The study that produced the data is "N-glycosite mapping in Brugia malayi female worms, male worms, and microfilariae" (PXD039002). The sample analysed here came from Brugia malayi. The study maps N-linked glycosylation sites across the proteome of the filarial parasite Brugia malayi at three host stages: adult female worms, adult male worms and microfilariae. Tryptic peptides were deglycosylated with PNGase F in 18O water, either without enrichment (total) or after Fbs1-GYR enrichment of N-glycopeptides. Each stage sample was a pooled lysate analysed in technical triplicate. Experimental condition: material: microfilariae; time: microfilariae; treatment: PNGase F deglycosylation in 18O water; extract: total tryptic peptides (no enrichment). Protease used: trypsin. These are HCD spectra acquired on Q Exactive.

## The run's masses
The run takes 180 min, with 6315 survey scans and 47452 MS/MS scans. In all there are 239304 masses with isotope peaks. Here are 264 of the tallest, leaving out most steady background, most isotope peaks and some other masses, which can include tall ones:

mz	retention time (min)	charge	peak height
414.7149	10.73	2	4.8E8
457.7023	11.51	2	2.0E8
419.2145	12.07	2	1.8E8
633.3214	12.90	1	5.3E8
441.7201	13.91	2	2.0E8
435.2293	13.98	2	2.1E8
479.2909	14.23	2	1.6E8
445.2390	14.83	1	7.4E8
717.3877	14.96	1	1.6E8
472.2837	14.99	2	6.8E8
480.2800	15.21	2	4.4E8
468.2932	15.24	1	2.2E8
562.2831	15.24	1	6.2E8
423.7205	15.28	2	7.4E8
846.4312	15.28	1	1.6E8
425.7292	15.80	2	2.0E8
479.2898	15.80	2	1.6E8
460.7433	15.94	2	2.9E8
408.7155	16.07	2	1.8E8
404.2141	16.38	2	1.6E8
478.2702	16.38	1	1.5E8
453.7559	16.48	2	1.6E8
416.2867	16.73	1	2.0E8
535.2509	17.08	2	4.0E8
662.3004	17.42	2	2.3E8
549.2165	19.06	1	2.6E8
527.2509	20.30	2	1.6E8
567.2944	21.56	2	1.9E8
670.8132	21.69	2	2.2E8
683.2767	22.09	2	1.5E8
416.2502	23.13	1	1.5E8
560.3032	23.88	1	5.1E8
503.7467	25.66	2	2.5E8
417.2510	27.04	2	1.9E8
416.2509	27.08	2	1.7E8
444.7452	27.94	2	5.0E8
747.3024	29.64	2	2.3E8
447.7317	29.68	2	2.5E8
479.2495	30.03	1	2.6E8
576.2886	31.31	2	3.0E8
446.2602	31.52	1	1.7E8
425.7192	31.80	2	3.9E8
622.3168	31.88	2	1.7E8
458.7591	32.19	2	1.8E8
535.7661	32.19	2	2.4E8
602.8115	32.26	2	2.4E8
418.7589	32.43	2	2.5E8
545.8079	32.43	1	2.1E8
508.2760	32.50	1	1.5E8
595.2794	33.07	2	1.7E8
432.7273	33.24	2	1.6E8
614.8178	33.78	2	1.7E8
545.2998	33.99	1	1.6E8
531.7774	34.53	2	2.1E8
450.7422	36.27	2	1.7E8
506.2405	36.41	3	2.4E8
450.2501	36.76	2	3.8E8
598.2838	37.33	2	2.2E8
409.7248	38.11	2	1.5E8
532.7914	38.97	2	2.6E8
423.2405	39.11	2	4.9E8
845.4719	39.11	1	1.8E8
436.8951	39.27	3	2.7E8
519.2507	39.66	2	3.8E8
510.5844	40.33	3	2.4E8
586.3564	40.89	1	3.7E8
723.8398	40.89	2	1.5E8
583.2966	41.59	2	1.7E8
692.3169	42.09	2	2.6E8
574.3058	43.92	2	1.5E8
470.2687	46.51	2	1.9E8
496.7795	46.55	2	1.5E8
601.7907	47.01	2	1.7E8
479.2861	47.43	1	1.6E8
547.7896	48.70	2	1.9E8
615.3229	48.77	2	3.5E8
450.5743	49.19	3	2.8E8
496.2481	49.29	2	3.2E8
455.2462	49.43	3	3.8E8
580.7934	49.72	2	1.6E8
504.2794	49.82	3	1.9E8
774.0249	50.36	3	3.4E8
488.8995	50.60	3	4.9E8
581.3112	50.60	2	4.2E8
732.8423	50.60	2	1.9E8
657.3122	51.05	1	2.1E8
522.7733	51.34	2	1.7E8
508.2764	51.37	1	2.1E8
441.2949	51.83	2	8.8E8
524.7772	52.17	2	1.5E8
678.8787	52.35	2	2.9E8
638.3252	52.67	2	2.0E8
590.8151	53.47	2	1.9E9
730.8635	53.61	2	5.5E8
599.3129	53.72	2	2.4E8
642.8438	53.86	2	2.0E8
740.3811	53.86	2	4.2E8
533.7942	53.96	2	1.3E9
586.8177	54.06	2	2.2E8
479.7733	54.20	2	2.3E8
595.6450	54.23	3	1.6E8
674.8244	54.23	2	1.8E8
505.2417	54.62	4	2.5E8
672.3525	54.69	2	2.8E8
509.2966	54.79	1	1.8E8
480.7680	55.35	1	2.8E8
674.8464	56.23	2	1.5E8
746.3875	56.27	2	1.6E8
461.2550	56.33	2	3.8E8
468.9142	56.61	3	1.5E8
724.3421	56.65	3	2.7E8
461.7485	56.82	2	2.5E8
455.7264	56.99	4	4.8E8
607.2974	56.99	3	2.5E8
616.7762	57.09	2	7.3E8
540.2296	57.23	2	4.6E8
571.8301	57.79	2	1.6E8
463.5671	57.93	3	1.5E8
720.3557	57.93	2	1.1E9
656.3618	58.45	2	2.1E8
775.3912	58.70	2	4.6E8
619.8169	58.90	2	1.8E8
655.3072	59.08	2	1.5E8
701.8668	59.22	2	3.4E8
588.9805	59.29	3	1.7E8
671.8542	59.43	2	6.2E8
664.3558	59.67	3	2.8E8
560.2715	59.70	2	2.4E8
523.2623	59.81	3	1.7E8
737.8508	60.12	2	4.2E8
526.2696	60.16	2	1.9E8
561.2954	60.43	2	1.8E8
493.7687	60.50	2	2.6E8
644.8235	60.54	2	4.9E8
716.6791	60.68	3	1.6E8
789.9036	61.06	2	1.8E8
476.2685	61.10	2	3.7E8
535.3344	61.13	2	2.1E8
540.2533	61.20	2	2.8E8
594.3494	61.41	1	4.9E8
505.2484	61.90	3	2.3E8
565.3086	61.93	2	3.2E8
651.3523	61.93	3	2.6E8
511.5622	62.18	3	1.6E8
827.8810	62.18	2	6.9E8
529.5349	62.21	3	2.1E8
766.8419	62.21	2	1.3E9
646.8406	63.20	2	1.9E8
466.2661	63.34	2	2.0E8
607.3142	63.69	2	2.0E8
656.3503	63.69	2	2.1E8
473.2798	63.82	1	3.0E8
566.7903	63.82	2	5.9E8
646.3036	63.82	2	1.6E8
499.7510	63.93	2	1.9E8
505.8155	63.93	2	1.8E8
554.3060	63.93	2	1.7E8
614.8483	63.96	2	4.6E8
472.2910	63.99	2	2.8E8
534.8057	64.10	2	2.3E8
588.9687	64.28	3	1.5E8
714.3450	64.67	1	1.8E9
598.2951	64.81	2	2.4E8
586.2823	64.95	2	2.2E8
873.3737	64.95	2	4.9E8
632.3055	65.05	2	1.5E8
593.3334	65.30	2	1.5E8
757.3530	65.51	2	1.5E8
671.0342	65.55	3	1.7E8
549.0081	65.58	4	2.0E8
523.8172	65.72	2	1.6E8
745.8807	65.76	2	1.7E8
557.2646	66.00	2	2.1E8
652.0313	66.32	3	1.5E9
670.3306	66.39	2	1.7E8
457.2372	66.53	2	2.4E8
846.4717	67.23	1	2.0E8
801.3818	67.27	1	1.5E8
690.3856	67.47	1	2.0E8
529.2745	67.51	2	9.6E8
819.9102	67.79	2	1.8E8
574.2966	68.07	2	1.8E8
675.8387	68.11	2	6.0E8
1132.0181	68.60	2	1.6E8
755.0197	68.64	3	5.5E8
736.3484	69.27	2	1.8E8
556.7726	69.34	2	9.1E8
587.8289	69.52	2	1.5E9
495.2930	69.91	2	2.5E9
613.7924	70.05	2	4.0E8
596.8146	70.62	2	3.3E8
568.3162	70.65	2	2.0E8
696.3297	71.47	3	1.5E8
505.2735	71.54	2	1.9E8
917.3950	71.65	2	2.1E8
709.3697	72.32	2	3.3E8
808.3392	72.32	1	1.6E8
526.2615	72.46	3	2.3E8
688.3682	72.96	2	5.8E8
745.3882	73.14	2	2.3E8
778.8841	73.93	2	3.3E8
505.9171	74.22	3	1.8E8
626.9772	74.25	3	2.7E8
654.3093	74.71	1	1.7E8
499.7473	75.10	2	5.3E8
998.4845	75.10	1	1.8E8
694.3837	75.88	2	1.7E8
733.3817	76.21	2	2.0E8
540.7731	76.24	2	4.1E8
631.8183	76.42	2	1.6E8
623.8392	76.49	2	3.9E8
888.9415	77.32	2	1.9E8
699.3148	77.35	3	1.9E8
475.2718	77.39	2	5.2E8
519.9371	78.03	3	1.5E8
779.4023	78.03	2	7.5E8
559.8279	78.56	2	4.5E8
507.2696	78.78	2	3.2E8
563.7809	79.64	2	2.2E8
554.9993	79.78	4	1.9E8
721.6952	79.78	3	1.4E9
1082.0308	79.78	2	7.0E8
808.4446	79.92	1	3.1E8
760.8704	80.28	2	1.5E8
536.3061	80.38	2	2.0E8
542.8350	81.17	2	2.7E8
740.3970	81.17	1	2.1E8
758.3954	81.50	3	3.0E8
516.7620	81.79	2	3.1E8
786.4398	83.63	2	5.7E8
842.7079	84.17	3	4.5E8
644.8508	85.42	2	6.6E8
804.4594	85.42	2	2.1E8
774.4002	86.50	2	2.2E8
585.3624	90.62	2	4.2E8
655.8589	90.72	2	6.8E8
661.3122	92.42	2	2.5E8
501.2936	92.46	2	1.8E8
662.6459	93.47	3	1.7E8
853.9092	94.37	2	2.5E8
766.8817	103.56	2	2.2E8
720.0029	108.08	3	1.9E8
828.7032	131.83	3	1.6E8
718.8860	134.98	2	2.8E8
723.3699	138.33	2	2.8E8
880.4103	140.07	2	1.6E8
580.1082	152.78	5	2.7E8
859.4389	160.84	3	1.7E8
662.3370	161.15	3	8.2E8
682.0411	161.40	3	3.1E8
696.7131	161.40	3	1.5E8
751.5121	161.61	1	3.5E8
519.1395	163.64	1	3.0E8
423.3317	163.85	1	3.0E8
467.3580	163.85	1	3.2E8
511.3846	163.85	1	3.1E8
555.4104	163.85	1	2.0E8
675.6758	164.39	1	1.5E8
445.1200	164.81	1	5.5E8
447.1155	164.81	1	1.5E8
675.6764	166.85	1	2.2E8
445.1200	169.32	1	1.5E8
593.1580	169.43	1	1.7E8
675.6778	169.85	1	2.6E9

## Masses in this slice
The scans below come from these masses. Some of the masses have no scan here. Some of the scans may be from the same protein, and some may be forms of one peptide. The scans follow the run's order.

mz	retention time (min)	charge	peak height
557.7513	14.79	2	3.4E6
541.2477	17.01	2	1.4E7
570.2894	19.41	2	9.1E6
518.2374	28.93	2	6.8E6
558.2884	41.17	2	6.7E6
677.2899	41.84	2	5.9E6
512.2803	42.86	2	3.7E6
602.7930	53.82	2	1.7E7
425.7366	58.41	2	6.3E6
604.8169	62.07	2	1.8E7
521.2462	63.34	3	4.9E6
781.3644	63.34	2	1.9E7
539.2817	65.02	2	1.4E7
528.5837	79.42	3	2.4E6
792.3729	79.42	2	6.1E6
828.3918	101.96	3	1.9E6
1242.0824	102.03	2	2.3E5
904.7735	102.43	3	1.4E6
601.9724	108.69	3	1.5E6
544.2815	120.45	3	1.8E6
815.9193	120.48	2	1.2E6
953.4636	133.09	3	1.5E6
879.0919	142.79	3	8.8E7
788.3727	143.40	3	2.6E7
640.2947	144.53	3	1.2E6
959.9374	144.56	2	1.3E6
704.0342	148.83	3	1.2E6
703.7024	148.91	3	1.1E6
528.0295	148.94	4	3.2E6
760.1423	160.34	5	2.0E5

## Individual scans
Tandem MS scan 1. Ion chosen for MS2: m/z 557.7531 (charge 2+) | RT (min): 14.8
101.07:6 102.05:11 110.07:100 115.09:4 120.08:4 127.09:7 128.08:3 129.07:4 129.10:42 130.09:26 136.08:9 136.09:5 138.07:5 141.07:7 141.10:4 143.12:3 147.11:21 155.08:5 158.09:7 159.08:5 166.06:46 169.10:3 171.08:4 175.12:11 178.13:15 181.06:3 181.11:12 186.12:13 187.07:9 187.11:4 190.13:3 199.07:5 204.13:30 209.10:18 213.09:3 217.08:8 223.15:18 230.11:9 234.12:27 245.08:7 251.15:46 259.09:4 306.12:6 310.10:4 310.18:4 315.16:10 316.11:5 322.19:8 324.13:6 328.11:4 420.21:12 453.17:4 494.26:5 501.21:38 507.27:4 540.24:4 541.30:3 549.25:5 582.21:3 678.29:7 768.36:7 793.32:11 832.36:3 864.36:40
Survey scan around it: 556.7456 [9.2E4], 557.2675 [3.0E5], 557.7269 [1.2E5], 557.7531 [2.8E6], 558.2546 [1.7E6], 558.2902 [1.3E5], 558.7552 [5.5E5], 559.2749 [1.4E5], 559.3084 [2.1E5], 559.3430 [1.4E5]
Best hit: IHADEESEGK
Confidence: 99%
Not ruled out: nothing close
Annotation:
ion	m/z
imm(E)	102.05
imm(H)	110.07
y1-H2O+	129.10
y1-NH3+	130.09
y1+	147.11
int(AD-CO)	159.08
int(HA-CO)	181.11
y2-H2O+	186.12
int(AD)	187.07
y2-NH3+	187.11
int(ES-H2O)	199.07
y2+	204.13
int(HA)	209.10
int(ES)	217.08
a2+	223.15
int(DE)	245.08
b2+	251.15
int(EE)	259.09
y3-H2O+	315.16
int(ADE)	316.11
b3+	322.19
int(HAD)	324.13
y4+	420.21
int(HADE)	453.17
y9++	501.21
y5+	549.25
y6+	678.29
y7+	793.32
y8+	864.36

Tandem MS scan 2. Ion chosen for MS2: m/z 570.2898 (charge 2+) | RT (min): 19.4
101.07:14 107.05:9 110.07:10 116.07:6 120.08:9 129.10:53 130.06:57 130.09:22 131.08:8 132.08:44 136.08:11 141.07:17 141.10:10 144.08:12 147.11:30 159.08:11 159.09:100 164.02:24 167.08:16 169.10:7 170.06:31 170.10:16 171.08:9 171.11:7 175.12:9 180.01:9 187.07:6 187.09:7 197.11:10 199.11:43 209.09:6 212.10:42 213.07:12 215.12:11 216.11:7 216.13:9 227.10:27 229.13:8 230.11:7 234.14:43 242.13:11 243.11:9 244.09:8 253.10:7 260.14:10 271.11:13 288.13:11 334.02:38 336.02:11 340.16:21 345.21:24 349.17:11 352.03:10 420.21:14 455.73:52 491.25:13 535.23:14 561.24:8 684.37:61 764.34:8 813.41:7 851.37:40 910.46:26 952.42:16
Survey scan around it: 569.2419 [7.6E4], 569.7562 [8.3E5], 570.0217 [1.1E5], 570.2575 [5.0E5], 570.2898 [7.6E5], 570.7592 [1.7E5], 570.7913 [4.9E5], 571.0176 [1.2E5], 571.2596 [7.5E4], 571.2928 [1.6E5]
Best hit: ASAPEPNQPTK
Confidence: 99%
Not ruled out: nothing close
Annotation:
ion	m/z
imm(Q)	101.07
y1-H2O+	129.10
y1-NH3+	130.09
a2+	131.08
b2-H2O+	141.07
y1+	147.11
b2+	159.08
b3-H2O+	212.10
b3+	230.11
int(PNQ)	340.16
y3+	345.21
y8++	455.73
y9++	491.25
y6+	684.37
y7+	813.41
y8+	910.46
Probably mixed in: WTSTQDADSK, charge 2, m/z 569.76; its peaks: y2+ 234.14, b2+ 288.13, y3+ 349.17, y4+ 420.21, y5+ 535.23, y7+ 764.34, y8+ 851.37, y9+ 952.42

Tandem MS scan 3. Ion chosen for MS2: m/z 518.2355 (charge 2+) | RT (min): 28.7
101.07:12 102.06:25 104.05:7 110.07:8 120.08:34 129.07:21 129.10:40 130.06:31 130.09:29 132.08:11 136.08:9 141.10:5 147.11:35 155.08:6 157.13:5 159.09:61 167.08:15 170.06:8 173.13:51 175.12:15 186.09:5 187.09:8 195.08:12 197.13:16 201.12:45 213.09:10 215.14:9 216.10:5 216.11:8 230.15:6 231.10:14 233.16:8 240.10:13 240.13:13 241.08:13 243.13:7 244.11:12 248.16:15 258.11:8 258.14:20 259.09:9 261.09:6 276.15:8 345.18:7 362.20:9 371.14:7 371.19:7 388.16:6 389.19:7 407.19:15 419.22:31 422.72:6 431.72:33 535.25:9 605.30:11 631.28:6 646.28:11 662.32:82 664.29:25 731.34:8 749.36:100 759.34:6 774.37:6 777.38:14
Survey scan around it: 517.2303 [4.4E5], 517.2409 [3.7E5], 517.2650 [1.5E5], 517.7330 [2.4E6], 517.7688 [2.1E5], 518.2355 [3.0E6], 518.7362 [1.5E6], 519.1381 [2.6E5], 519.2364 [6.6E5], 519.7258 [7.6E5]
Best hit: EEIEQMEK
Confidence: 99%
Not ruled out: nothing close
Annotation:
ion	m/z
imm(Q)	101.07
a1+	102.06
imm(M)	104.05
y1-H2O+	129.10
y1-NH3+	130.09
y1+	147.11
a2+	231.10
b2-H2O+	241.08
y2-H2O+	258.14
b2+	259.09
y2+	276.15
int(IEQ)	371.19
y6++	389.19
y3+	407.19
y4+	535.25
y5-H2O+	646.28
y5+	664.29
y6+	777.38

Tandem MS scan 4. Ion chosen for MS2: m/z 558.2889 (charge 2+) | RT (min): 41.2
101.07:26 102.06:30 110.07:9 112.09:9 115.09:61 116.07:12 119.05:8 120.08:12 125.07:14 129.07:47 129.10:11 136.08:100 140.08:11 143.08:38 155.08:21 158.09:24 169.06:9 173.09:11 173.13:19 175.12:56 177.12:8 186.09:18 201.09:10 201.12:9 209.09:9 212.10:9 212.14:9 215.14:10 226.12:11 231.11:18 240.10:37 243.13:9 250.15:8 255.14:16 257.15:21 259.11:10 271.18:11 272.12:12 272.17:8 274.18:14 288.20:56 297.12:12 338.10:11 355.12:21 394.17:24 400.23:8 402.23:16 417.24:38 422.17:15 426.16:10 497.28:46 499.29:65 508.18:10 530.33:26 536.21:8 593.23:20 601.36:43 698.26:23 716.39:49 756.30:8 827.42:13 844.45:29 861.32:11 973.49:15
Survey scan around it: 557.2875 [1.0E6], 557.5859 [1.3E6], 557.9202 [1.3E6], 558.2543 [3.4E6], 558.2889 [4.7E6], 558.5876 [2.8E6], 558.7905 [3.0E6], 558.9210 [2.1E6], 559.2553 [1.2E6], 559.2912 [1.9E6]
Best hit: AAEQDAIELR
Confidence: 99%
Not ruled out: nothing close
Annotation:
ion	m/z
imm(Q)	101.07
imm(E)	102.06
imm(R-NH3)	112.09
a2+	115.09
b2-H2O+	125.07
b2+	143.08
y1-NH3+	158.09
y1+	175.12
y2-NH3+	271.18
b3+	272.12
y2+	288.20
y3+	417.24
y4+	530.33
y5+	601.36
y6+	716.39
y7-NH3+	827.42
y7+	844.45
y8+	973.49

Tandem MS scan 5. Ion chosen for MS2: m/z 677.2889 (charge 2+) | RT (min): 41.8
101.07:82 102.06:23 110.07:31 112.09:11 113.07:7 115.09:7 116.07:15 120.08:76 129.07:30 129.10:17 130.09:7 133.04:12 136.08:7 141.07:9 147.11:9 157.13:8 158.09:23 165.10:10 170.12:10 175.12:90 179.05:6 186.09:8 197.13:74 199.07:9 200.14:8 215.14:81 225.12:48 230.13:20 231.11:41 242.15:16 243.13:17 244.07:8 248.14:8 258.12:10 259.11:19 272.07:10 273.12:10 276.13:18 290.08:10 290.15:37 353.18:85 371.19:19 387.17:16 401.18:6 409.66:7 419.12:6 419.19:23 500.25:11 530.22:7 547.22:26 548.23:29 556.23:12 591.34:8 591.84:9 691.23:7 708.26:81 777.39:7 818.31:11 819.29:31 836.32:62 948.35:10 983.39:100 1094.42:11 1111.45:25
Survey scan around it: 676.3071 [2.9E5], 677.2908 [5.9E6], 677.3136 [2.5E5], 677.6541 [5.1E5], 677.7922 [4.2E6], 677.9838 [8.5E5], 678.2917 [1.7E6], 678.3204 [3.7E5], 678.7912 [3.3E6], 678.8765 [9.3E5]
Best hit: ELQFQC[Carbamidomethyl]EEDR
Confidence: 99%
Not ruled out: nothing close
Annotation:
ion	m/z
imm(Q)	101.07
a1+	102.06
imm(R-NH3)	112.09
imm(F)	120.08
imm(C(cam))	133.04
y1-NH3+	158.09
y1+	175.12
a2+	215.14
b2-H2O+	225.12
int(LQ)	242.15
b2+	243.13
int(QF-CO)	248.14
int(C[Carbamidomethyl]E-H2O)	272.07
y2-NH3+	273.12
int(QF)	276.13
int(C[Carbamidomethyl]E)	290.08
y2+	290.15
b3-H2O+	353.18
b3+	371.19
y3-H2O+	401.18
y6-H2O++	409.66
int(C[Carbamidomethyl]EE)	419.12
y3+	419.19
b4-H2O+	500.25
y4-H2O+	530.22
y8-H2O++	547.22
y4+	548.23
y8++	556.23
y5-NH3+	691.23
y5+	708.26
y6-H2O+	818.31
y6-NH3+	819.29
y6+	836.32
y7+	983.39
y8-NH3+	1094.42
y8+	1111.45

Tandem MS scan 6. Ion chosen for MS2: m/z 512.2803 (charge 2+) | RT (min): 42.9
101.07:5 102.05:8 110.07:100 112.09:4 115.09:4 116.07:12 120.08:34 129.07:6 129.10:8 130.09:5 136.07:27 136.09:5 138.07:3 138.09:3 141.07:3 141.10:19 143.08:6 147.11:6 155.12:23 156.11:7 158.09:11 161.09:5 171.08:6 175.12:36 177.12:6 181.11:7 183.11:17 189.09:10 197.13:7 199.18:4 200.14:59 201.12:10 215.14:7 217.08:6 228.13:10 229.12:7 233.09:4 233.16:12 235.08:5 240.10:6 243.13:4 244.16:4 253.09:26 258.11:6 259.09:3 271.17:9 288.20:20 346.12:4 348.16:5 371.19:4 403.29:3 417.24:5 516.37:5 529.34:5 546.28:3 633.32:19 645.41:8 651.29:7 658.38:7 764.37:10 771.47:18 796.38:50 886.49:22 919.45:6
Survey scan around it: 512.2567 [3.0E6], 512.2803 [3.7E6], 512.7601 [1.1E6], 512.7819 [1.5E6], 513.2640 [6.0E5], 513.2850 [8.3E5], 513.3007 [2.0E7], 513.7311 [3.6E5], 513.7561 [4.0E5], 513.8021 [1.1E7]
Best hit: HDIEQILR
Confidence: 99%
Not ruled out: nothing close
Annotation:
ion	m/z
imm(Q)	101.07
imm(E)	102.05
imm(H)	110.07
imm(R-NH3)	112.09
y1-NH3+	158.09
y1+	175.12
b2-H2O+	235.08
b2+	253.09
y2-NH3+	271.17
y2+	288.20
b3-H2O+	348.16
int(IEQ)	371.19
y4+	529.34
y5+	658.38
y6+	771.47
y7+	886.49

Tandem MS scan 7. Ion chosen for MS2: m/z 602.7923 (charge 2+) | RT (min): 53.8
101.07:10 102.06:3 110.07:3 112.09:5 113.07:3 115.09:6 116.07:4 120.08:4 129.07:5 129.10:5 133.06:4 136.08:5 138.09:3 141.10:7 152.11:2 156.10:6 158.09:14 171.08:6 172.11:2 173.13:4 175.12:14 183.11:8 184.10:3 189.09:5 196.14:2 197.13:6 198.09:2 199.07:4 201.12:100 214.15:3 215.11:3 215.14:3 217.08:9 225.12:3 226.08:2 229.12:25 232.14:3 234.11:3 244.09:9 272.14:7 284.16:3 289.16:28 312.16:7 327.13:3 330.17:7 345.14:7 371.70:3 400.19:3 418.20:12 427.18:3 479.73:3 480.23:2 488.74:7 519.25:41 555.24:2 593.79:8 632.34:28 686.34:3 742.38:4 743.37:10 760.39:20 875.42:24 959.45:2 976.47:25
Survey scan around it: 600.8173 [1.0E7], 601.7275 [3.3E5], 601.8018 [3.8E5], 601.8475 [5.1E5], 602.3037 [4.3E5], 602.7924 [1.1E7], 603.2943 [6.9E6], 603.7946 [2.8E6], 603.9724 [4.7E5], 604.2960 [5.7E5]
Best hit: DLTDQLTEGGR
Confidence: 99%
Not ruled out: nothing close
Annotation:
ion	m/z
imm(Q)	101.07
imm(E)	102.06
imm(R-NH3)	112.09
y1-NH3+	158.09
y1+	175.12
int(TD-CO)	189.09
int(LT-H2O)	197.13
int(TD-H2O)	199.07
a2+	201.12
y2-NH3+	215.11
int(LT)	215.14
int(TD)	217.08
b2+	229.12
y2+	232.14
int(DQ)	244.09
y3-NH3+	272.14
y3+	289.16
b3-H2O+	312.16
int(TDQ-H2O)	327.13
b3+	330.17
int(TDQ)	345.14
y7-H2O++	371.70
y4-H2O+	400.19
y4+	418.20
b4-H2O+	427.18
y9-H2O++	479.73
y9-NH3++	480.23
y9++	488.74
y5+	519.25
b5-H2O+	555.24
precursor-H2O++	593.79
y6+	632.34
b6+	686.34
y7-H2O+	742.38
y7-NH3+	743.37
y7+	760.39
y8+	875.42
y9-NH3+	959.45
y9+	976.47

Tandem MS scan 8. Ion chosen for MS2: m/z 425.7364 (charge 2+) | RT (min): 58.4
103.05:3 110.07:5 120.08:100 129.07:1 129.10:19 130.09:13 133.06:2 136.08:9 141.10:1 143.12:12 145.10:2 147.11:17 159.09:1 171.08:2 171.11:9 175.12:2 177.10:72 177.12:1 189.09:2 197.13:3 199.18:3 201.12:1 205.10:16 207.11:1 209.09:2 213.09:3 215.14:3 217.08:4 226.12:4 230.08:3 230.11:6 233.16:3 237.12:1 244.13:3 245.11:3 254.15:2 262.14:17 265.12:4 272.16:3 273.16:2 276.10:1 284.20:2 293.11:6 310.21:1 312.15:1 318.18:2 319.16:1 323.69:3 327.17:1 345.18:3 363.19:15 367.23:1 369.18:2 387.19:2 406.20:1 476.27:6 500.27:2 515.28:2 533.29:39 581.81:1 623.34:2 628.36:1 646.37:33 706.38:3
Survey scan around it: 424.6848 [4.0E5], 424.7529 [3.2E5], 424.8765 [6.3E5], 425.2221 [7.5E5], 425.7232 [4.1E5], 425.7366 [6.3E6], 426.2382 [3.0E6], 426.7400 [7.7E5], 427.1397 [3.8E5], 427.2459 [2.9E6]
Best hit: GFLGLTDK
Confidence: 99%
Not ruled out: nothing close
Annotation:
ion	m/z
imm(F)	120.08
y1-H2O+	129.10
y1-NH3+	130.09
int(LG-CO)	143.12
y1+	147.11
int(LG)	171.11
a2+	177.10
int(TD-CO)	189.09
int(LT-H2O)	197.13
b2+	205.10
int(LT)	215.14
int(TD)	217.08
y2-H2O+	244.13
y2-NH3+	245.11
int(GLT-H2O)	254.15
y2+	262.14
int(GLT)	272.16
int(LGL)	284.20
b3+	318.18
y6++	323.69
y3-H2O+	345.18
y3+	363.19
int(GLTD)	387.19
y4+	476.27
y5-H2O+	515.28
y5+	533.29
y6-H2O+	628.36
y6+	646.37

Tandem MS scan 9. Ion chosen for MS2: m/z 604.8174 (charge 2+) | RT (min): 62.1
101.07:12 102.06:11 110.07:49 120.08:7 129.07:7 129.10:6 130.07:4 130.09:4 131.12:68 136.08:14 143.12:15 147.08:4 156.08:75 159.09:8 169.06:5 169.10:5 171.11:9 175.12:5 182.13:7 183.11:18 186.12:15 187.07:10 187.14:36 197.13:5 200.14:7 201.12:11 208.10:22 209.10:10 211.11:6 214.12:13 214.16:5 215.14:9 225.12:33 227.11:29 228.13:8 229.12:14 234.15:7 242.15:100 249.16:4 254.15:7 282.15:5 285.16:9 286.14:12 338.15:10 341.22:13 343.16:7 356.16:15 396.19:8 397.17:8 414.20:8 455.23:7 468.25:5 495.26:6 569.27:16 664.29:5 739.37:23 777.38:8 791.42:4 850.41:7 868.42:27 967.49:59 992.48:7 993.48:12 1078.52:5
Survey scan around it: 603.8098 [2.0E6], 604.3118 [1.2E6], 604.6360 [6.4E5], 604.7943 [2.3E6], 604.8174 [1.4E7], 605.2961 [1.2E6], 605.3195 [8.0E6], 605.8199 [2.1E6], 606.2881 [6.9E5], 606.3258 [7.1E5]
Best hit: LQVEGINVEAH
Confidence: 99%
Not ruled out: nothing close
Annotation:
ion	m/z
imm(Q)	101.07
imm(E)	102.06
imm(H)	110.07
int(GI-CO)	143.12
y1+	156.08
int(EG-H2O)	169.06
int(GI)	171.11
int(NV-CO)	186.12
int(EG)	187.07
int(QV-CO)	200.14
int(VE-CO)	201.12
y2-H2O+	209.10
int(VE-H2O)	211.11
int(NV)	214.12
a2+	214.16
b2-NH3+	225.12
y2+	227.11
int(QV)	228.13
int(VE)	229.12
b2+	242.15
int(GIN)	285.16
int(VEG)	286.14
y3-H2O+	338.15
b3+	341.22
int(NVE)	343.16
y3+	356.16
int(QVEG)	414.20
y4+	455.23
y5+	569.27
y7+	739.37
y8-H2O+	850.41
y8+	868.42
y9+	967.49
y10-NH3+	1078.52

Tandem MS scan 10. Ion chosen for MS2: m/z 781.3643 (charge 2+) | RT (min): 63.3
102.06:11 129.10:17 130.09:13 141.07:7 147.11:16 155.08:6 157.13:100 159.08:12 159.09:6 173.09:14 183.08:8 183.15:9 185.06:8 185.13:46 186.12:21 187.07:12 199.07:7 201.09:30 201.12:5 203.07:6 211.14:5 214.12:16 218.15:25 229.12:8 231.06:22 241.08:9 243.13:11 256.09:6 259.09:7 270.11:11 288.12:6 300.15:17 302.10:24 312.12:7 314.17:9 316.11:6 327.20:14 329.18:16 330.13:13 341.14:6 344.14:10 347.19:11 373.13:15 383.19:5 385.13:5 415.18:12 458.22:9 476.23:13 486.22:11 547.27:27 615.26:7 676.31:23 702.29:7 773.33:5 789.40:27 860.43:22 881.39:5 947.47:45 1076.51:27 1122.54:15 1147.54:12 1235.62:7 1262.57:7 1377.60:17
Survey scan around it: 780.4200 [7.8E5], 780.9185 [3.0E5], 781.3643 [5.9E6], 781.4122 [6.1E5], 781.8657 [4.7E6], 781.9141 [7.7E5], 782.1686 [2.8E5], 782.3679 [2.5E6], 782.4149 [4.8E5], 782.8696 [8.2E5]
Best hit: ALDDAESALEAEEAK
Confidence: 99%
Not ruled out: nothing close
Annotation:
ion	m/z
imm(E)	102.06
y1-H2O+	129.10
y1-NH3+	130.09
int(SA-H2O)	141.07
y1+	147.11
a2+	157.13
int(SA)	159.08
int(AE-CO)	173.09
int(AE-H2O)	183.08
b2+	185.13
int(DA)	187.07
int(AE)	201.09
y2-NH3+	201.12
int(DD-CO)	203.07
y2+	218.15
int(LD)	229.12
int(DD)	231.06
int(EE-H2O)	241.08
int(LE)	243.13
int(EE)	259.09
int(AES-H2O)	270.11
int(AES)	288.12
b3+	300.15
int(DDA)	302.10
int(EAE-H2O)	312.12
int(ALE)	314.17
int(DAE)	316.11
y3-H2O+	329.18
int(EAE)	330.13
int(LDD)	344.14
y3+	347.19
b4+	415.18
y4-H2O+	458.22
y4+	476.23
b5+	486.22
y5+	547.27
b6+	615.26
y6+	676.31
b7+	702.29
b8+	773.33
y7+	789.40
y8+	860.43
y9+	947.47
y10+	1076.51
y11+	1147.54
y12+	1262.57
y13+	1377.60

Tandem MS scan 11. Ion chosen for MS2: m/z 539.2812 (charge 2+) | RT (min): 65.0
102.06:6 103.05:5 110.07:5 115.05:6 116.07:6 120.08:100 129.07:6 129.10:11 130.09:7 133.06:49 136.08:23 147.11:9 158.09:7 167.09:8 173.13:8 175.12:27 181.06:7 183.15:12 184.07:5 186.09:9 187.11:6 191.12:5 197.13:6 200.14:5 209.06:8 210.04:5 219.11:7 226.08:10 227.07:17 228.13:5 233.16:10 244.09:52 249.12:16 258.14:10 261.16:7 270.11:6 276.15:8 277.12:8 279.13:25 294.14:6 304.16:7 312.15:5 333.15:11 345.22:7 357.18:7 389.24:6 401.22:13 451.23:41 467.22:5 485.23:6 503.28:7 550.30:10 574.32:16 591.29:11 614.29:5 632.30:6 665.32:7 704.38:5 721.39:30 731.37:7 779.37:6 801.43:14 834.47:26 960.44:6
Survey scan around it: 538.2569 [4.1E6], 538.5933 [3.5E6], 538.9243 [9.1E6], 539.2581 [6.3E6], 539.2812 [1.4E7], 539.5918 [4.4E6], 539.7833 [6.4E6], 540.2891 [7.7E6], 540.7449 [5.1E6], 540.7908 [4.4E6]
Best hit: DQLFANLEK
Confidence: 99%
Not ruled out: nothing close
Annotation:
ion	m/z
imm(E)	102.06
imm(F)	120.08
y1-H2O+	129.10
y1-NH3+	130.09
y1+	147.11
b2-H2O+	226.08
b2-NH3+	227.07
b2+	244.09
y2-H2O+	258.14
y2+	276.15
int(FAN)	333.15
b3+	357.18
y3+	389.24
y4+	503.28
y5+	574.32
y6+	721.39
y7+	834.47

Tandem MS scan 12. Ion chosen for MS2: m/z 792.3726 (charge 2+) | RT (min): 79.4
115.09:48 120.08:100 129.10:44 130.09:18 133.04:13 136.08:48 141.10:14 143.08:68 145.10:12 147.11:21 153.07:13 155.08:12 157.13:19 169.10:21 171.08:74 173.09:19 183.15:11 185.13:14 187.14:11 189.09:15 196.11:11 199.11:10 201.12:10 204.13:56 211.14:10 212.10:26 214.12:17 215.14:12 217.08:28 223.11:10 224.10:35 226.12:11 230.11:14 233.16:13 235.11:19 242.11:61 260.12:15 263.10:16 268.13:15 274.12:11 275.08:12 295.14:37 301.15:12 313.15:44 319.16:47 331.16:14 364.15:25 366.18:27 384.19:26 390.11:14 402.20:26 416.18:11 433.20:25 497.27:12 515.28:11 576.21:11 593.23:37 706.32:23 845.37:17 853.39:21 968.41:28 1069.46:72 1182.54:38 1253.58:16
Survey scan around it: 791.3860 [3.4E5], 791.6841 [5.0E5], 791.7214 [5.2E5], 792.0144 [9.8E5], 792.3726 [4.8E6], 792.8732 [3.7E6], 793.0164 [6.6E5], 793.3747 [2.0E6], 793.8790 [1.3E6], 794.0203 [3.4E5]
Best hit: AASTAITDFLC[Carbamidomethyl]NN[Deamidated]GK
Confidence: 98%
Not ruled out: nothing close
Annotation:
ion	m/z
a2+	115.09
imm(F)	120.08
y1-H2O+	129.10
y1-NH3+	130.09
imm(C(cam))	133.04
b2+	143.08
int(TA-CO)	145.10
y1+	147.11
int(TA-H2O)	155.08
int(AI-CO)	157.13
int(ST-H2O)	171.08
int(TA)	173.09
int(AI)	185.13
int(IT-CO)	187.14
int(ST)	189.09
y2+	204.13
b3-H2O+	212.10
int(IT)	215.14
int(TD)	217.08
b3+	230.11
int(DF-CO)	235.11
int(AST-H2O)	242.11
int(AST)	260.12
int(DF)	263.10
int(LC[Carbamidomethyl])	274.12
int(C[Carbamidomethyl]N)	275.08
y3-H2O+	301.15
b4-H2O+	313.15
y3+	319.16
b4+	331.16
int(TDF)	364.15
b5-H2O+	384.19
int(C[Carbamidomethyl]NN[Deamidated])	390.11
b5+	402.20
y4-NH3+	416.18
y4+	433.20
b6-H2O+	497.27
b6+	515.28
y5-NH3+	576.21
y5+	593.23
y6+	706.32
y7+	853.39
y8+	968.41
y9+	1069.46
y10+	1182.54
y11+	1253.58

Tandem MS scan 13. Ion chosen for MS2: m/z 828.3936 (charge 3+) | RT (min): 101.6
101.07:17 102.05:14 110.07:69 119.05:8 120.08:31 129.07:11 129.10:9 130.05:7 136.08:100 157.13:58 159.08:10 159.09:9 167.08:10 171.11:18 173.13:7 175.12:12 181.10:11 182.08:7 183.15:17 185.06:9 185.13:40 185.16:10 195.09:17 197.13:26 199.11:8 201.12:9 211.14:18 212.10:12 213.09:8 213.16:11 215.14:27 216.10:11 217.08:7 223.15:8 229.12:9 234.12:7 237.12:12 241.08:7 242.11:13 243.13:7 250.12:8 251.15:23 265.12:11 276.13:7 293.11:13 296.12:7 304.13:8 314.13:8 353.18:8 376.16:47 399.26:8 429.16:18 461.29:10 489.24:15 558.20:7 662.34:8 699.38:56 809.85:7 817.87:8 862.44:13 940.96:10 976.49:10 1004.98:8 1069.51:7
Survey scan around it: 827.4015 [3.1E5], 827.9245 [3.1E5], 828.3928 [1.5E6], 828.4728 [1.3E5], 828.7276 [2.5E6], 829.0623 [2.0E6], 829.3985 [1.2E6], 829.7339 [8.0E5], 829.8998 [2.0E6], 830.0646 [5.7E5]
Best hit: AIITGTYEPTDDETNYPILHGY
Confidence: 90%
Not ruled out: nothing close
Annotation:
ion	m/z
imm(E)	102.05
imm(H)	110.07
imm(Y)	136.08
a2+	157.13
int(TG)	159.08
int(PT-CO)	171.11
int(PT-H2O)	181.10
y1+	182.08
int(PI-CO)	183.15
b2+	185.13
int(HG)	195.09
int(IT-H2O)	197.13
int(PT)	199.11
int(PI)	211.14
int(IT)	215.14
int(TN)	216.10
int(TD)	217.08
int(LH-CO)	223.15
int(TY-CO)	237.12
int(LH)	251.15
int(TY)	265.12
int(YE)	293.11
int(PTD-H2O)	296.12
int(PTD)	314.13
y3+	376.16
b4+	399.26
int(PTDD)	429.16
int(PILH)	461.29
y4+	489.24
int(PTDDE)	558.20
y6+	699.38
y14++	817.87
y7+	862.44
y8+	976.49

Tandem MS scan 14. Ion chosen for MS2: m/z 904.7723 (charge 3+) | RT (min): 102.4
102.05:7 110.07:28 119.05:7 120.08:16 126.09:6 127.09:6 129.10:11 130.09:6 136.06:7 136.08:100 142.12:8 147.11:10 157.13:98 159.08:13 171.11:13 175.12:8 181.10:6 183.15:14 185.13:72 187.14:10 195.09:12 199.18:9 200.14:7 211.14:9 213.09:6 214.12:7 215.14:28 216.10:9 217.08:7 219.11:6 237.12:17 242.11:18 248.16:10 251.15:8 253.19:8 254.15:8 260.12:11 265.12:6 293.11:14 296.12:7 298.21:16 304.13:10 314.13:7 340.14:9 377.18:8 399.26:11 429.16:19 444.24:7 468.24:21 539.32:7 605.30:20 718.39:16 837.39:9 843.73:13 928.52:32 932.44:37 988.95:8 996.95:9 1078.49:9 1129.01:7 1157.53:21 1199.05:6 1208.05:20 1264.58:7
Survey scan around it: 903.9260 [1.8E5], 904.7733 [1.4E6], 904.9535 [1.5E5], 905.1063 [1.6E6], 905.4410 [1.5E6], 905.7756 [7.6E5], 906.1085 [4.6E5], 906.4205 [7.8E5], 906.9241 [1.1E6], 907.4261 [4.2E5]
Against scan 13, the neutral mass is about 229.14 Da heavier. Shared peaks include that scan's b2+ and b4+. Moved by the same mass, divided by the ion's charge: that scan's y3+ to 605.30 (y5+ here), y4+ to 718.39 (y6+ here), y6+ to 928.52 (y8+ here), y14++ to 932.44 (y16++ here).
Best hit: AIITGTYEPTDDETNYPILHGYTK
Confidence: 99%
Not ruled out: nothing close
Annotation:
ion	m/z
imm(E)	102.05
imm(H)	110.07
y1-H2O+	129.10
y1-NH3+	130.09
imm(Y)	136.08
y1+	147.11
a2+	157.13
int(TG)	159.08
int(PI-CO)	183.15
b2+	185.13
int(IT-CO)	187.14
int(HG)	195.09
int(PI)	211.14
int(IT)	215.14
int(TN)	216.10
int(TD)	217.08
int(TY-CO)	237.12
int(TGT-H2O)	242.11
y2+	248.16
int(LH)	251.15
int(TGT)	260.12
int(TY)	265.12
int(YE)	293.11
int(PTD-H2O)	296.12
b3+	298.21
int(PTD)	314.13
b4+	399.26
int(PTDD)	429.16
y4+	468.24
b6-H2O+	539.32
y5+	605.30
y6+	718.39
y8+	928.52
y16++	932.44
y17++	996.95
y18++	1078.49
y19++	1129.01
y20++	1157.53
y21-H2O++	1199.05
y21++	1208.05
y22++	1264.58

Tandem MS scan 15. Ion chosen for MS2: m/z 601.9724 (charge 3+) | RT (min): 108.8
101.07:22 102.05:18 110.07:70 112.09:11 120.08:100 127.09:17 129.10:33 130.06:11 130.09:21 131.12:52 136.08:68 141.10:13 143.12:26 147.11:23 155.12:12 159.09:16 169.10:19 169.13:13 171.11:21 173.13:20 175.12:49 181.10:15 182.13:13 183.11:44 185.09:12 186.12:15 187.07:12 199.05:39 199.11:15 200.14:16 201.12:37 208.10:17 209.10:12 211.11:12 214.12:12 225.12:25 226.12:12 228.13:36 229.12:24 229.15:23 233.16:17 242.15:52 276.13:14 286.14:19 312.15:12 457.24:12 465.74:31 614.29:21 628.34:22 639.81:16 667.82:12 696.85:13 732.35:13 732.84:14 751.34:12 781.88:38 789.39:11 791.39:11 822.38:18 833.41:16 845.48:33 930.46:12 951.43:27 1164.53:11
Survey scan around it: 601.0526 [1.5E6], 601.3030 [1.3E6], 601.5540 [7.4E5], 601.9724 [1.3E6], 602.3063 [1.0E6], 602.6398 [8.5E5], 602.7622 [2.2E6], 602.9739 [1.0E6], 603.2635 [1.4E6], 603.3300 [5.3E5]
Against scan 9, this peptide measures about 595.28 Da heavier. The peaks in common include scan 9's b2+. Moved by the same mass: that scan's y1+ to 751.34 (y5+ here), y2+ to 822.38 (y6+ here), y3+ to 951.43 (y7+ here), y5+ to 1164.53 (y9+ here).
Best hit: LQVEGINVEAHFYER
Confidence: 99%
Not ruled out: nothing close
Annotation:
ion	m/z
imm(Q)	101.07
imm(E)	102.05
imm(H)	110.07
imm(R-NH3)	112.09
imm(F)	120.08
imm(Y)	136.08
y1+	175.12
b2-NH3+	225.12
b2+	242.15
int(VEG)	286.14
y4+	614.29
y11++	667.82
y5+	751.34
y13++	781.88
y6+	822.38
y7+	951.43
y9+	1164.53

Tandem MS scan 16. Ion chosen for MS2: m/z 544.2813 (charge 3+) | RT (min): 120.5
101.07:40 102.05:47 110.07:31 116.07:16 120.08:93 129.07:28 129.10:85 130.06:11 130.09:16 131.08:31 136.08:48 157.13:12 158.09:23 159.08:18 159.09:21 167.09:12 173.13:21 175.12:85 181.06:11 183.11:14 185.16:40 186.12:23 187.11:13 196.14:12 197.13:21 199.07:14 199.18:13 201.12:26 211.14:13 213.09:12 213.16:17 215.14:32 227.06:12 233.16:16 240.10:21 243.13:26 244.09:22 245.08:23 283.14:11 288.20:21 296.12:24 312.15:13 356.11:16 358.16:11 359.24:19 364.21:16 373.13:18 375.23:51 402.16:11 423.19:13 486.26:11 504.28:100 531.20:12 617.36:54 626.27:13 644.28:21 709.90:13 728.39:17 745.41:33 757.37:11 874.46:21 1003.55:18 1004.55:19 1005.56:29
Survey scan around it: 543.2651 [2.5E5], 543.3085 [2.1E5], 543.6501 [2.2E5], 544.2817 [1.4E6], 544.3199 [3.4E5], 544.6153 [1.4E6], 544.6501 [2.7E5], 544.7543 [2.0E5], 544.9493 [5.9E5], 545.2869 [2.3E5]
Best hit: SAQDELLEQIESLR
Confidence: 99%
Not ruled out: nothing close
Annotation:
ion	m/z
imm(Q)	101.07
imm(E)	102.05
a2+	131.08
y1-NH3+	158.09
b2+	159.08
y1+	175.12
y2+	288.20
int(DEL)	358.16
y6-H2O++	364.21
int(QDE)	373.13
y3+	375.23
b4+	402.16
y4-H2O+	486.26
y4+	504.28
b5+	531.20
y5+	617.36
b6-H2O+	626.27
b6+	644.28
y6-NH3+	728.39
y6+	745.41
b7+	757.37
y7+	874.46

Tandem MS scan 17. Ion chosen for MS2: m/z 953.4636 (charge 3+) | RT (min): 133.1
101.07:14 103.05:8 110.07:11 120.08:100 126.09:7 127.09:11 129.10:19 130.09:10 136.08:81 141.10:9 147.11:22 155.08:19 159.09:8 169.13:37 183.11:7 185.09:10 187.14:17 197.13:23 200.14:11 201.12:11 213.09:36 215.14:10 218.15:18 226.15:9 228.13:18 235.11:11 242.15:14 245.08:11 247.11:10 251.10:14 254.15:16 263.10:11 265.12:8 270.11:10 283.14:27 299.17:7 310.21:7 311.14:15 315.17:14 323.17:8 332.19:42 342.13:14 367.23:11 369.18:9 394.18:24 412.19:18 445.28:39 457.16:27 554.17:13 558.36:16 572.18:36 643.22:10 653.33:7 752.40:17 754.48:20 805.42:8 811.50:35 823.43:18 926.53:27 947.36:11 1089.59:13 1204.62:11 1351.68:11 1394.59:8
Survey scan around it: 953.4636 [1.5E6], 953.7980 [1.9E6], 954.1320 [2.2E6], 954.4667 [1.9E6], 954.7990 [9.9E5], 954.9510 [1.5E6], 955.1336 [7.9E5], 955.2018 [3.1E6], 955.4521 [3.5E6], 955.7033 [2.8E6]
Best hit: FYTLQVAPDEDDIFDYDGPVIINAK
Confidence: 99%
Not ruled out: nothing close
Annotation:
ion	m/z
imm(Q)	101.07
imm(F)	120.08
int(GP-CO)	127.09
y1-H2O+	129.10
y1-NH3+	130.09
imm(Y)	136.08
y1+	147.11
int(GP)	155.08
int(PV-CO)	169.13
int(PD-CO)	185.09
int(TL-CO)	187.14
int(PV)	197.13
y2-H2O+	200.14
y2-NH3+	201.12
int(PD)	213.09
int(TL)	215.14
y2+	218.15
int(QV)	228.13
int(FD-CO)	235.11
int(LQ)	242.15
int(DE)	245.08
int(YT-H2O)	247.11
int(GPV)	254.15
int(FD)	263.10
int(YT)	265.12
int(DGP)	270.11
a2+	283.14
int(QVA)	299.17
int(PVI)	310.21
b2+	311.14
y3-NH3+	315.17
y3+	332.19
int(PDE)	342.13
int(GPVI)	367.23
int(DGPV)	369.18
b3-H2O+	394.18
b3+	412.19
y4+	445.28
int(PDED)	457.16
y5+	558.36
int(PDEDD)	572.18
b5+	653.33
b6+	752.40
y7+	754.48
b7-H2O+	805.42
y8+	811.50
b7+	823.43
y9+	926.53
y10+	1089.59
y11+	1204.62
y12+	1351.68

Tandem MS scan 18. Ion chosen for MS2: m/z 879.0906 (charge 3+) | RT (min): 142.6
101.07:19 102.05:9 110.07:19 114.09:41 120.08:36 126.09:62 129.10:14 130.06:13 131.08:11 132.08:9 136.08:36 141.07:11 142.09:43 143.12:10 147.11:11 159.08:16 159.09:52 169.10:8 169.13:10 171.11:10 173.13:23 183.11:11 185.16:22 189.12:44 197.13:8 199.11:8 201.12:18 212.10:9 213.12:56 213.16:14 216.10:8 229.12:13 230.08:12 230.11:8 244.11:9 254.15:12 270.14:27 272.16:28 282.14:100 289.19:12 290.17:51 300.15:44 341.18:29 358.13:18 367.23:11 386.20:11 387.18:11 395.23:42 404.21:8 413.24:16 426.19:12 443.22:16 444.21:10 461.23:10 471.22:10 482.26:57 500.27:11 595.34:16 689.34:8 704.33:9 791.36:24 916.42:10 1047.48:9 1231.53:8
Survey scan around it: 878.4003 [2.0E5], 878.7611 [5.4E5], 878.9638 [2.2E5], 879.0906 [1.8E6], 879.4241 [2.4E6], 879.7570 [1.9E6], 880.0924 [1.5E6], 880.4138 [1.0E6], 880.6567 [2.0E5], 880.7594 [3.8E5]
Best hit: DNQLLLDIWADYQTQEEAAEAAK
Confidence: 90%
Not ruled out: nothing close
Annotation:
ion	m/z
imm(Q)	101.07
imm(E)	102.05
y1-H2O+	129.10
imm(Y)	136.08
y1+	147.11
imm(W)	159.09
y2-NH3+	201.12
b2+	230.08
y3-NH3+	272.16
y3+	289.19
b3+	358.13
a4+	443.22
b4+	471.22
y7+	689.34
y10+	1047.48

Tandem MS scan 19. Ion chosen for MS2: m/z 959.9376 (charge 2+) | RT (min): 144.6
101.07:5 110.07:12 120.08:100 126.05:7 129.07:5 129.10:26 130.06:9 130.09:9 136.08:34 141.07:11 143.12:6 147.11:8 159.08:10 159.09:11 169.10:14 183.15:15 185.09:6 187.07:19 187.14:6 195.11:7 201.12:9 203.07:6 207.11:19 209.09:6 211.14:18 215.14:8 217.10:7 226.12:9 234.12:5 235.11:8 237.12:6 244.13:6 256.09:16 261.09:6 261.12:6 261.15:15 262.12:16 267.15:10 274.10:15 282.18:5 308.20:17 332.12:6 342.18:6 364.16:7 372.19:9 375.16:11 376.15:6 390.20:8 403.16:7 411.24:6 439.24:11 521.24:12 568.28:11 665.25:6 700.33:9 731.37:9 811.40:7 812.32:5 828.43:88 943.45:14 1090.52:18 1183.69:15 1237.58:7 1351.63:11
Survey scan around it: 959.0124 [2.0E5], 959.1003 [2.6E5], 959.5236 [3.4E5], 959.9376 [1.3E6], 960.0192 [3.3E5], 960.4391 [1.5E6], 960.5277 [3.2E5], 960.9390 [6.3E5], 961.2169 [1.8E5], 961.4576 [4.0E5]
Best hit: ADSFFNFFDPPLMENK
Confidence: 99%
Not ruled out: nothing close
Annotation:
ion	m/z
imm(F)	120.08
y1-H2O+	129.10
y1-NH3+	130.09
y1+	147.11
a2+	159.08
int(PL-CO)	183.15
b2+	187.07
int(PP)	195.11
int(DS)	203.07
int(SF-CO)	207.11
int(PL)	211.14
int(SF-H2O)	217.10
int(FN-CO)	234.12
int(SF)	235.11
y2-NH3+	244.13
b3-H2O+	256.09
int(ME)	261.09
y2+	261.15
int(FN)	262.12
b3+	274.10
int(PPL)	308.20
int(PLM)	342.18
y3-H2O+	372.19
y3+	390.20
b4-H2O+	403.16
int(PPLM)	439.24
y4+	521.24
int(PPLME)	568.28
b6-NH3+	665.25
y6+	731.37
y7-NH3+	811.40
b7-NH3+	812.32
y7+	828.43
y8+	943.45
y9+	1090.52
y10+	1237.58
y11+	1351.63

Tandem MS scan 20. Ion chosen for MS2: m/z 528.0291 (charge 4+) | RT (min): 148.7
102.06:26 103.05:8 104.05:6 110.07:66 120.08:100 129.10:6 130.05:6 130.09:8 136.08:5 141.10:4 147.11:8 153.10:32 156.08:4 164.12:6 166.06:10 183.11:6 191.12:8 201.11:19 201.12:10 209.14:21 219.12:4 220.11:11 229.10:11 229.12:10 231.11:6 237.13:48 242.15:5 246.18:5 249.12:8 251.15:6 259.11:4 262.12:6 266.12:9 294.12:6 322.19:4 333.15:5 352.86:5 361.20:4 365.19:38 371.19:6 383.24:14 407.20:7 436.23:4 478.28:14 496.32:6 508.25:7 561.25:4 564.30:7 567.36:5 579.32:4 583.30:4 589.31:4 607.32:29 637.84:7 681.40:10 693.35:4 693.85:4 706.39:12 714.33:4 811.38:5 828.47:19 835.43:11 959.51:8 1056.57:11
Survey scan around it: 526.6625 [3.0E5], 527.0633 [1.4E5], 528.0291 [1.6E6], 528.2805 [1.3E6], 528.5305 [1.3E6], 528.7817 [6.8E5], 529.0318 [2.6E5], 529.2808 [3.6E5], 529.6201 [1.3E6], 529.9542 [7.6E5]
Best hit: VHQLEVEFAPMFNALHVK
Confidence: 99%
Not ruled out: nothing close
Annotation:
ion	m/z
imm(E)	102.06
imm(M)	104.05
imm(H)	110.07
imm(F)	120.08
y1-H2O+	129.10
y1-NH3+	130.09
y1+	147.11
int(PM-CO)	201.11
int(EV-CO)	201.12
a2+	209.14
b2-H2O+	219.12
int(PM)	229.10
int(EV)	229.12
b2+	237.13
int(QL)	242.15
y2+	246.18
int(LH)	251.15
int(FN)	262.12
int(HQ)	266.12
int(ALH)	322.19
int(FNA)	333.15
y9+++	352.86
b3+	365.19
int(QLE)	371.19
y3+	383.24
int(NALH)	436.23
b4+	478.28
y4+	496.32
int(HQLE)	508.25
int(PMFNA)	561.25
y10++	564.30
y5+	567.36
a5+	579.32
b5-H2O+	589.31
b5+	607.32
y11++	637.84
y6+	681.40
y12-H2O++	693.35
y12-H2O++ iso1	693.85
b6+	706.39
y7+	828.47
b7+	835.43
y8+	959.51
y9+	1056.57

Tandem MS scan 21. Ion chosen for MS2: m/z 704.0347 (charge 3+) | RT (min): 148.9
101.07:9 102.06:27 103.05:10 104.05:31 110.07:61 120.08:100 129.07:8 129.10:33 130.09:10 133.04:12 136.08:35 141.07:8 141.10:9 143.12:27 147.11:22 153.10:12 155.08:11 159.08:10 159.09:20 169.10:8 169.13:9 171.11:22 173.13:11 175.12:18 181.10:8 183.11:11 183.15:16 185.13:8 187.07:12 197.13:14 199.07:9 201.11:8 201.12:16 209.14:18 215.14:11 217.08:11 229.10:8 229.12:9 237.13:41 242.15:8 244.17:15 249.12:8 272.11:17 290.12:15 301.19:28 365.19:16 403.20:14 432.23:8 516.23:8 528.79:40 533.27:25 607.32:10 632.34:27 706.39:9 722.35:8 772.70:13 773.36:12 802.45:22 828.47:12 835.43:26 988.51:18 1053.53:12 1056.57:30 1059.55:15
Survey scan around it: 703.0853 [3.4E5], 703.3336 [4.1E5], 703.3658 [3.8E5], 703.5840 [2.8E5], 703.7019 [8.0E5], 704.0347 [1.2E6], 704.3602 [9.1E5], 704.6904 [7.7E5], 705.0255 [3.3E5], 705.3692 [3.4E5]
Best hit: VHQLEVEFAPMFNALHVK with an M+1 precursor
Confidence: 90%
Not ruled out: nothing close
Annotation:
ion	m/z
imm(Q)	101.07
imm(E)	102.06
imm(M)	104.05
imm(H)	110.07
imm(F)	120.08
y1-H2O+	129.10
y1-NH3+	130.09
y1+	147.11
a2+	209.14
b2+	237.13
b3+	365.19
y9++	528.79
b5+	607.32
b6+	706.39
y7+	828.47
b7+	835.43
b9+	1053.53
y9+	1056.57

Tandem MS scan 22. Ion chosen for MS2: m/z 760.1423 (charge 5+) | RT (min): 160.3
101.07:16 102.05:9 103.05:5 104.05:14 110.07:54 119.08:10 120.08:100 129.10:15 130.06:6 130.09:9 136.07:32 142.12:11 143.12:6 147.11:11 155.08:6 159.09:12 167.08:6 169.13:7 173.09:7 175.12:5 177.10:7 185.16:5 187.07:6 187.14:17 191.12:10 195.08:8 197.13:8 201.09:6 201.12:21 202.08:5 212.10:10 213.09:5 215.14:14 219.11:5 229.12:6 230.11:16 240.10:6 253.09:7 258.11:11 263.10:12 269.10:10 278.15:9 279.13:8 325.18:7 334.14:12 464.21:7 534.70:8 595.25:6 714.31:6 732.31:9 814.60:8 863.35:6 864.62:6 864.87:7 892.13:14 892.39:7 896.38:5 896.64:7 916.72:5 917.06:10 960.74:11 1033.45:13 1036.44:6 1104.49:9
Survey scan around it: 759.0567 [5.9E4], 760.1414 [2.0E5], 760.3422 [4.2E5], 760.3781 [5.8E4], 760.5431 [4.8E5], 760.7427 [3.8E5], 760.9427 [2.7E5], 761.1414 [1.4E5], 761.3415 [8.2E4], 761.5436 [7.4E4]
Best hit: ITQEAFDIMGFEDHETHDLYSNVAGIMHMGEMK
Confidence: 90%
Not ruled out: nothing close
Annotation:
ion	m/z
imm(Q)	101.07
imm(E)	102.05
imm(M)	104.05
imm(H)	110.07
imm(F)	120.08
y1-H2O+	129.10
y1-NH3+	130.09
imm(Y)	136.07
y1+	147.11
int(EA-CO)	173.09
int(GE)	187.07
a2+	187.14
int(AF-CO)	191.12
b2-H2O+	197.13
int(EA)	201.09
int(DI-CO)	201.12
int(SN)	202.08
int(TQ-H2O)	212.10
b2+	215.14
int(AF)	219.11
int(DI)	229.12
int(TQ)	230.11
int(QE-H2O)	240.10
int(DH)	253.09
int(QE)	258.11
int(FD)	263.10
int(MH)	269.10
y2+	278.15
b3-H2O+	325.18
int(AFD)	334.14
y4+	464.21
y5+	595.25
y6-H2O+	714.31
y6+	732.31
y7+	863.35
y24+++	916.72
y24+++ iso1	917.06
y9+	1033.45
y27+++	1036.44
y10+	1104.49

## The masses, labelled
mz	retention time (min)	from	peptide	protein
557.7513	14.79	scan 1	IHADEESEGK	Bma-myo-3
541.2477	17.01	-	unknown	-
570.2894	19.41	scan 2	ASAPEPNQPTK	Bma-nap-1
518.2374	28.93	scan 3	EEIEQMEK	Bma-nap-1
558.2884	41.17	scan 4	AAEQDAIELR	Bma-myo-3
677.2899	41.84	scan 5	ELQFQC[Carbamidomethyl]EEDR	Bma-myo-3
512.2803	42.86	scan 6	HDIEQILR	Bma-myo-3
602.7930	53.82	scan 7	DLTDQLTEGGR	Bma-myo-3
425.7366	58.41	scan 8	GFLGLTDK	Bma-myo-3
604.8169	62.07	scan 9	LQVEGINVEAH	Bma-nap-1
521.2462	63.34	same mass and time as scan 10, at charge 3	ALDDAESALEAEEAK	Bma-myo-3
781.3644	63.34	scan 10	ALDDAESALEAEEAK	Bma-myo-3
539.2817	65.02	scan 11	DQLFANLEK	Bma-myo-3
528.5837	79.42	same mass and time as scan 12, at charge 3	AASTAITDFLC[Carbamidomethyl]NN[Deamidated]GK	Bma-myo-3
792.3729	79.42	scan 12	AASTAITDFLC[Carbamidomethyl]NN[Deamidated]GK	Bma-myo-3
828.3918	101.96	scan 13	AIITGTYEPTDDETNYPILHGY	Bma-nap-1
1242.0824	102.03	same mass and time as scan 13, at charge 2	AIITGTYEPTDDETNYPILHGY	Bma-nap-1
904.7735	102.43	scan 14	AIITGTYEPTDDETNYPILHGYTK	Bma-nap-1
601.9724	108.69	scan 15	LQVEGINVEAHFYER	Bma-nap-1
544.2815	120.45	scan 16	SAQDELLEQIESLR	Bma-myo-3
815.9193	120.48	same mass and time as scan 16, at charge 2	SAQDELLEQIESLR	Bma-myo-3
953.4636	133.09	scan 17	FYTLQVAPDEDDIFDYDGPVIINAK	Bma-nap-1
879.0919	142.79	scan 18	DNQLLLDIWADYQTQEEAAEAAK	Bma-myo-3
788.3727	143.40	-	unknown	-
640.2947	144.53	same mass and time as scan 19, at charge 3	ADSFFNFFDPPLMENK	Bma-nap-1
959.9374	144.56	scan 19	ADSFFNFFDPPLMENK	Bma-nap-1
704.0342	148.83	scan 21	VHQLEVEFAPMFNALHVK with an M+1 precursor	Bma-nap-1
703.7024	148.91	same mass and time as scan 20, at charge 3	VHQLEVEFAPMFNALHVK	Bma-nap-1
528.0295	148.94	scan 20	VHQLEVEFAPMFNALHVK	Bma-nap-1
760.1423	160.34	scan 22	ITQEAFDIMGFEDHETHDLYSNVAGIMHMGEMK	Bma-myo-3

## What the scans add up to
- Scans 1, 4, 5, 6, 7, 8, 10, 11, 12, 16, 18 and 22: 12 peptides of BMA-MYO-3 (Bma-myo-3, A0A1P6BIP7). These scans cover residues 335-367, 620-642, 750-764, 808-815, 899-907, 1088-1095, 1359-1368, 1500-1513, 1525-1535, 1557-1571, 1715-1724 and 1863-1872 of its 1965 residues.
- Scans 2, 3, 9, 13, 14, 15, 17, 19, 20 and 21: 9 peptides of BMA-NAP-1 (Bma-nap-1, A0A0K0J8P5). These scans cover residues 40-72, 75-117, 182-206 and 243-258 of its 327 residues.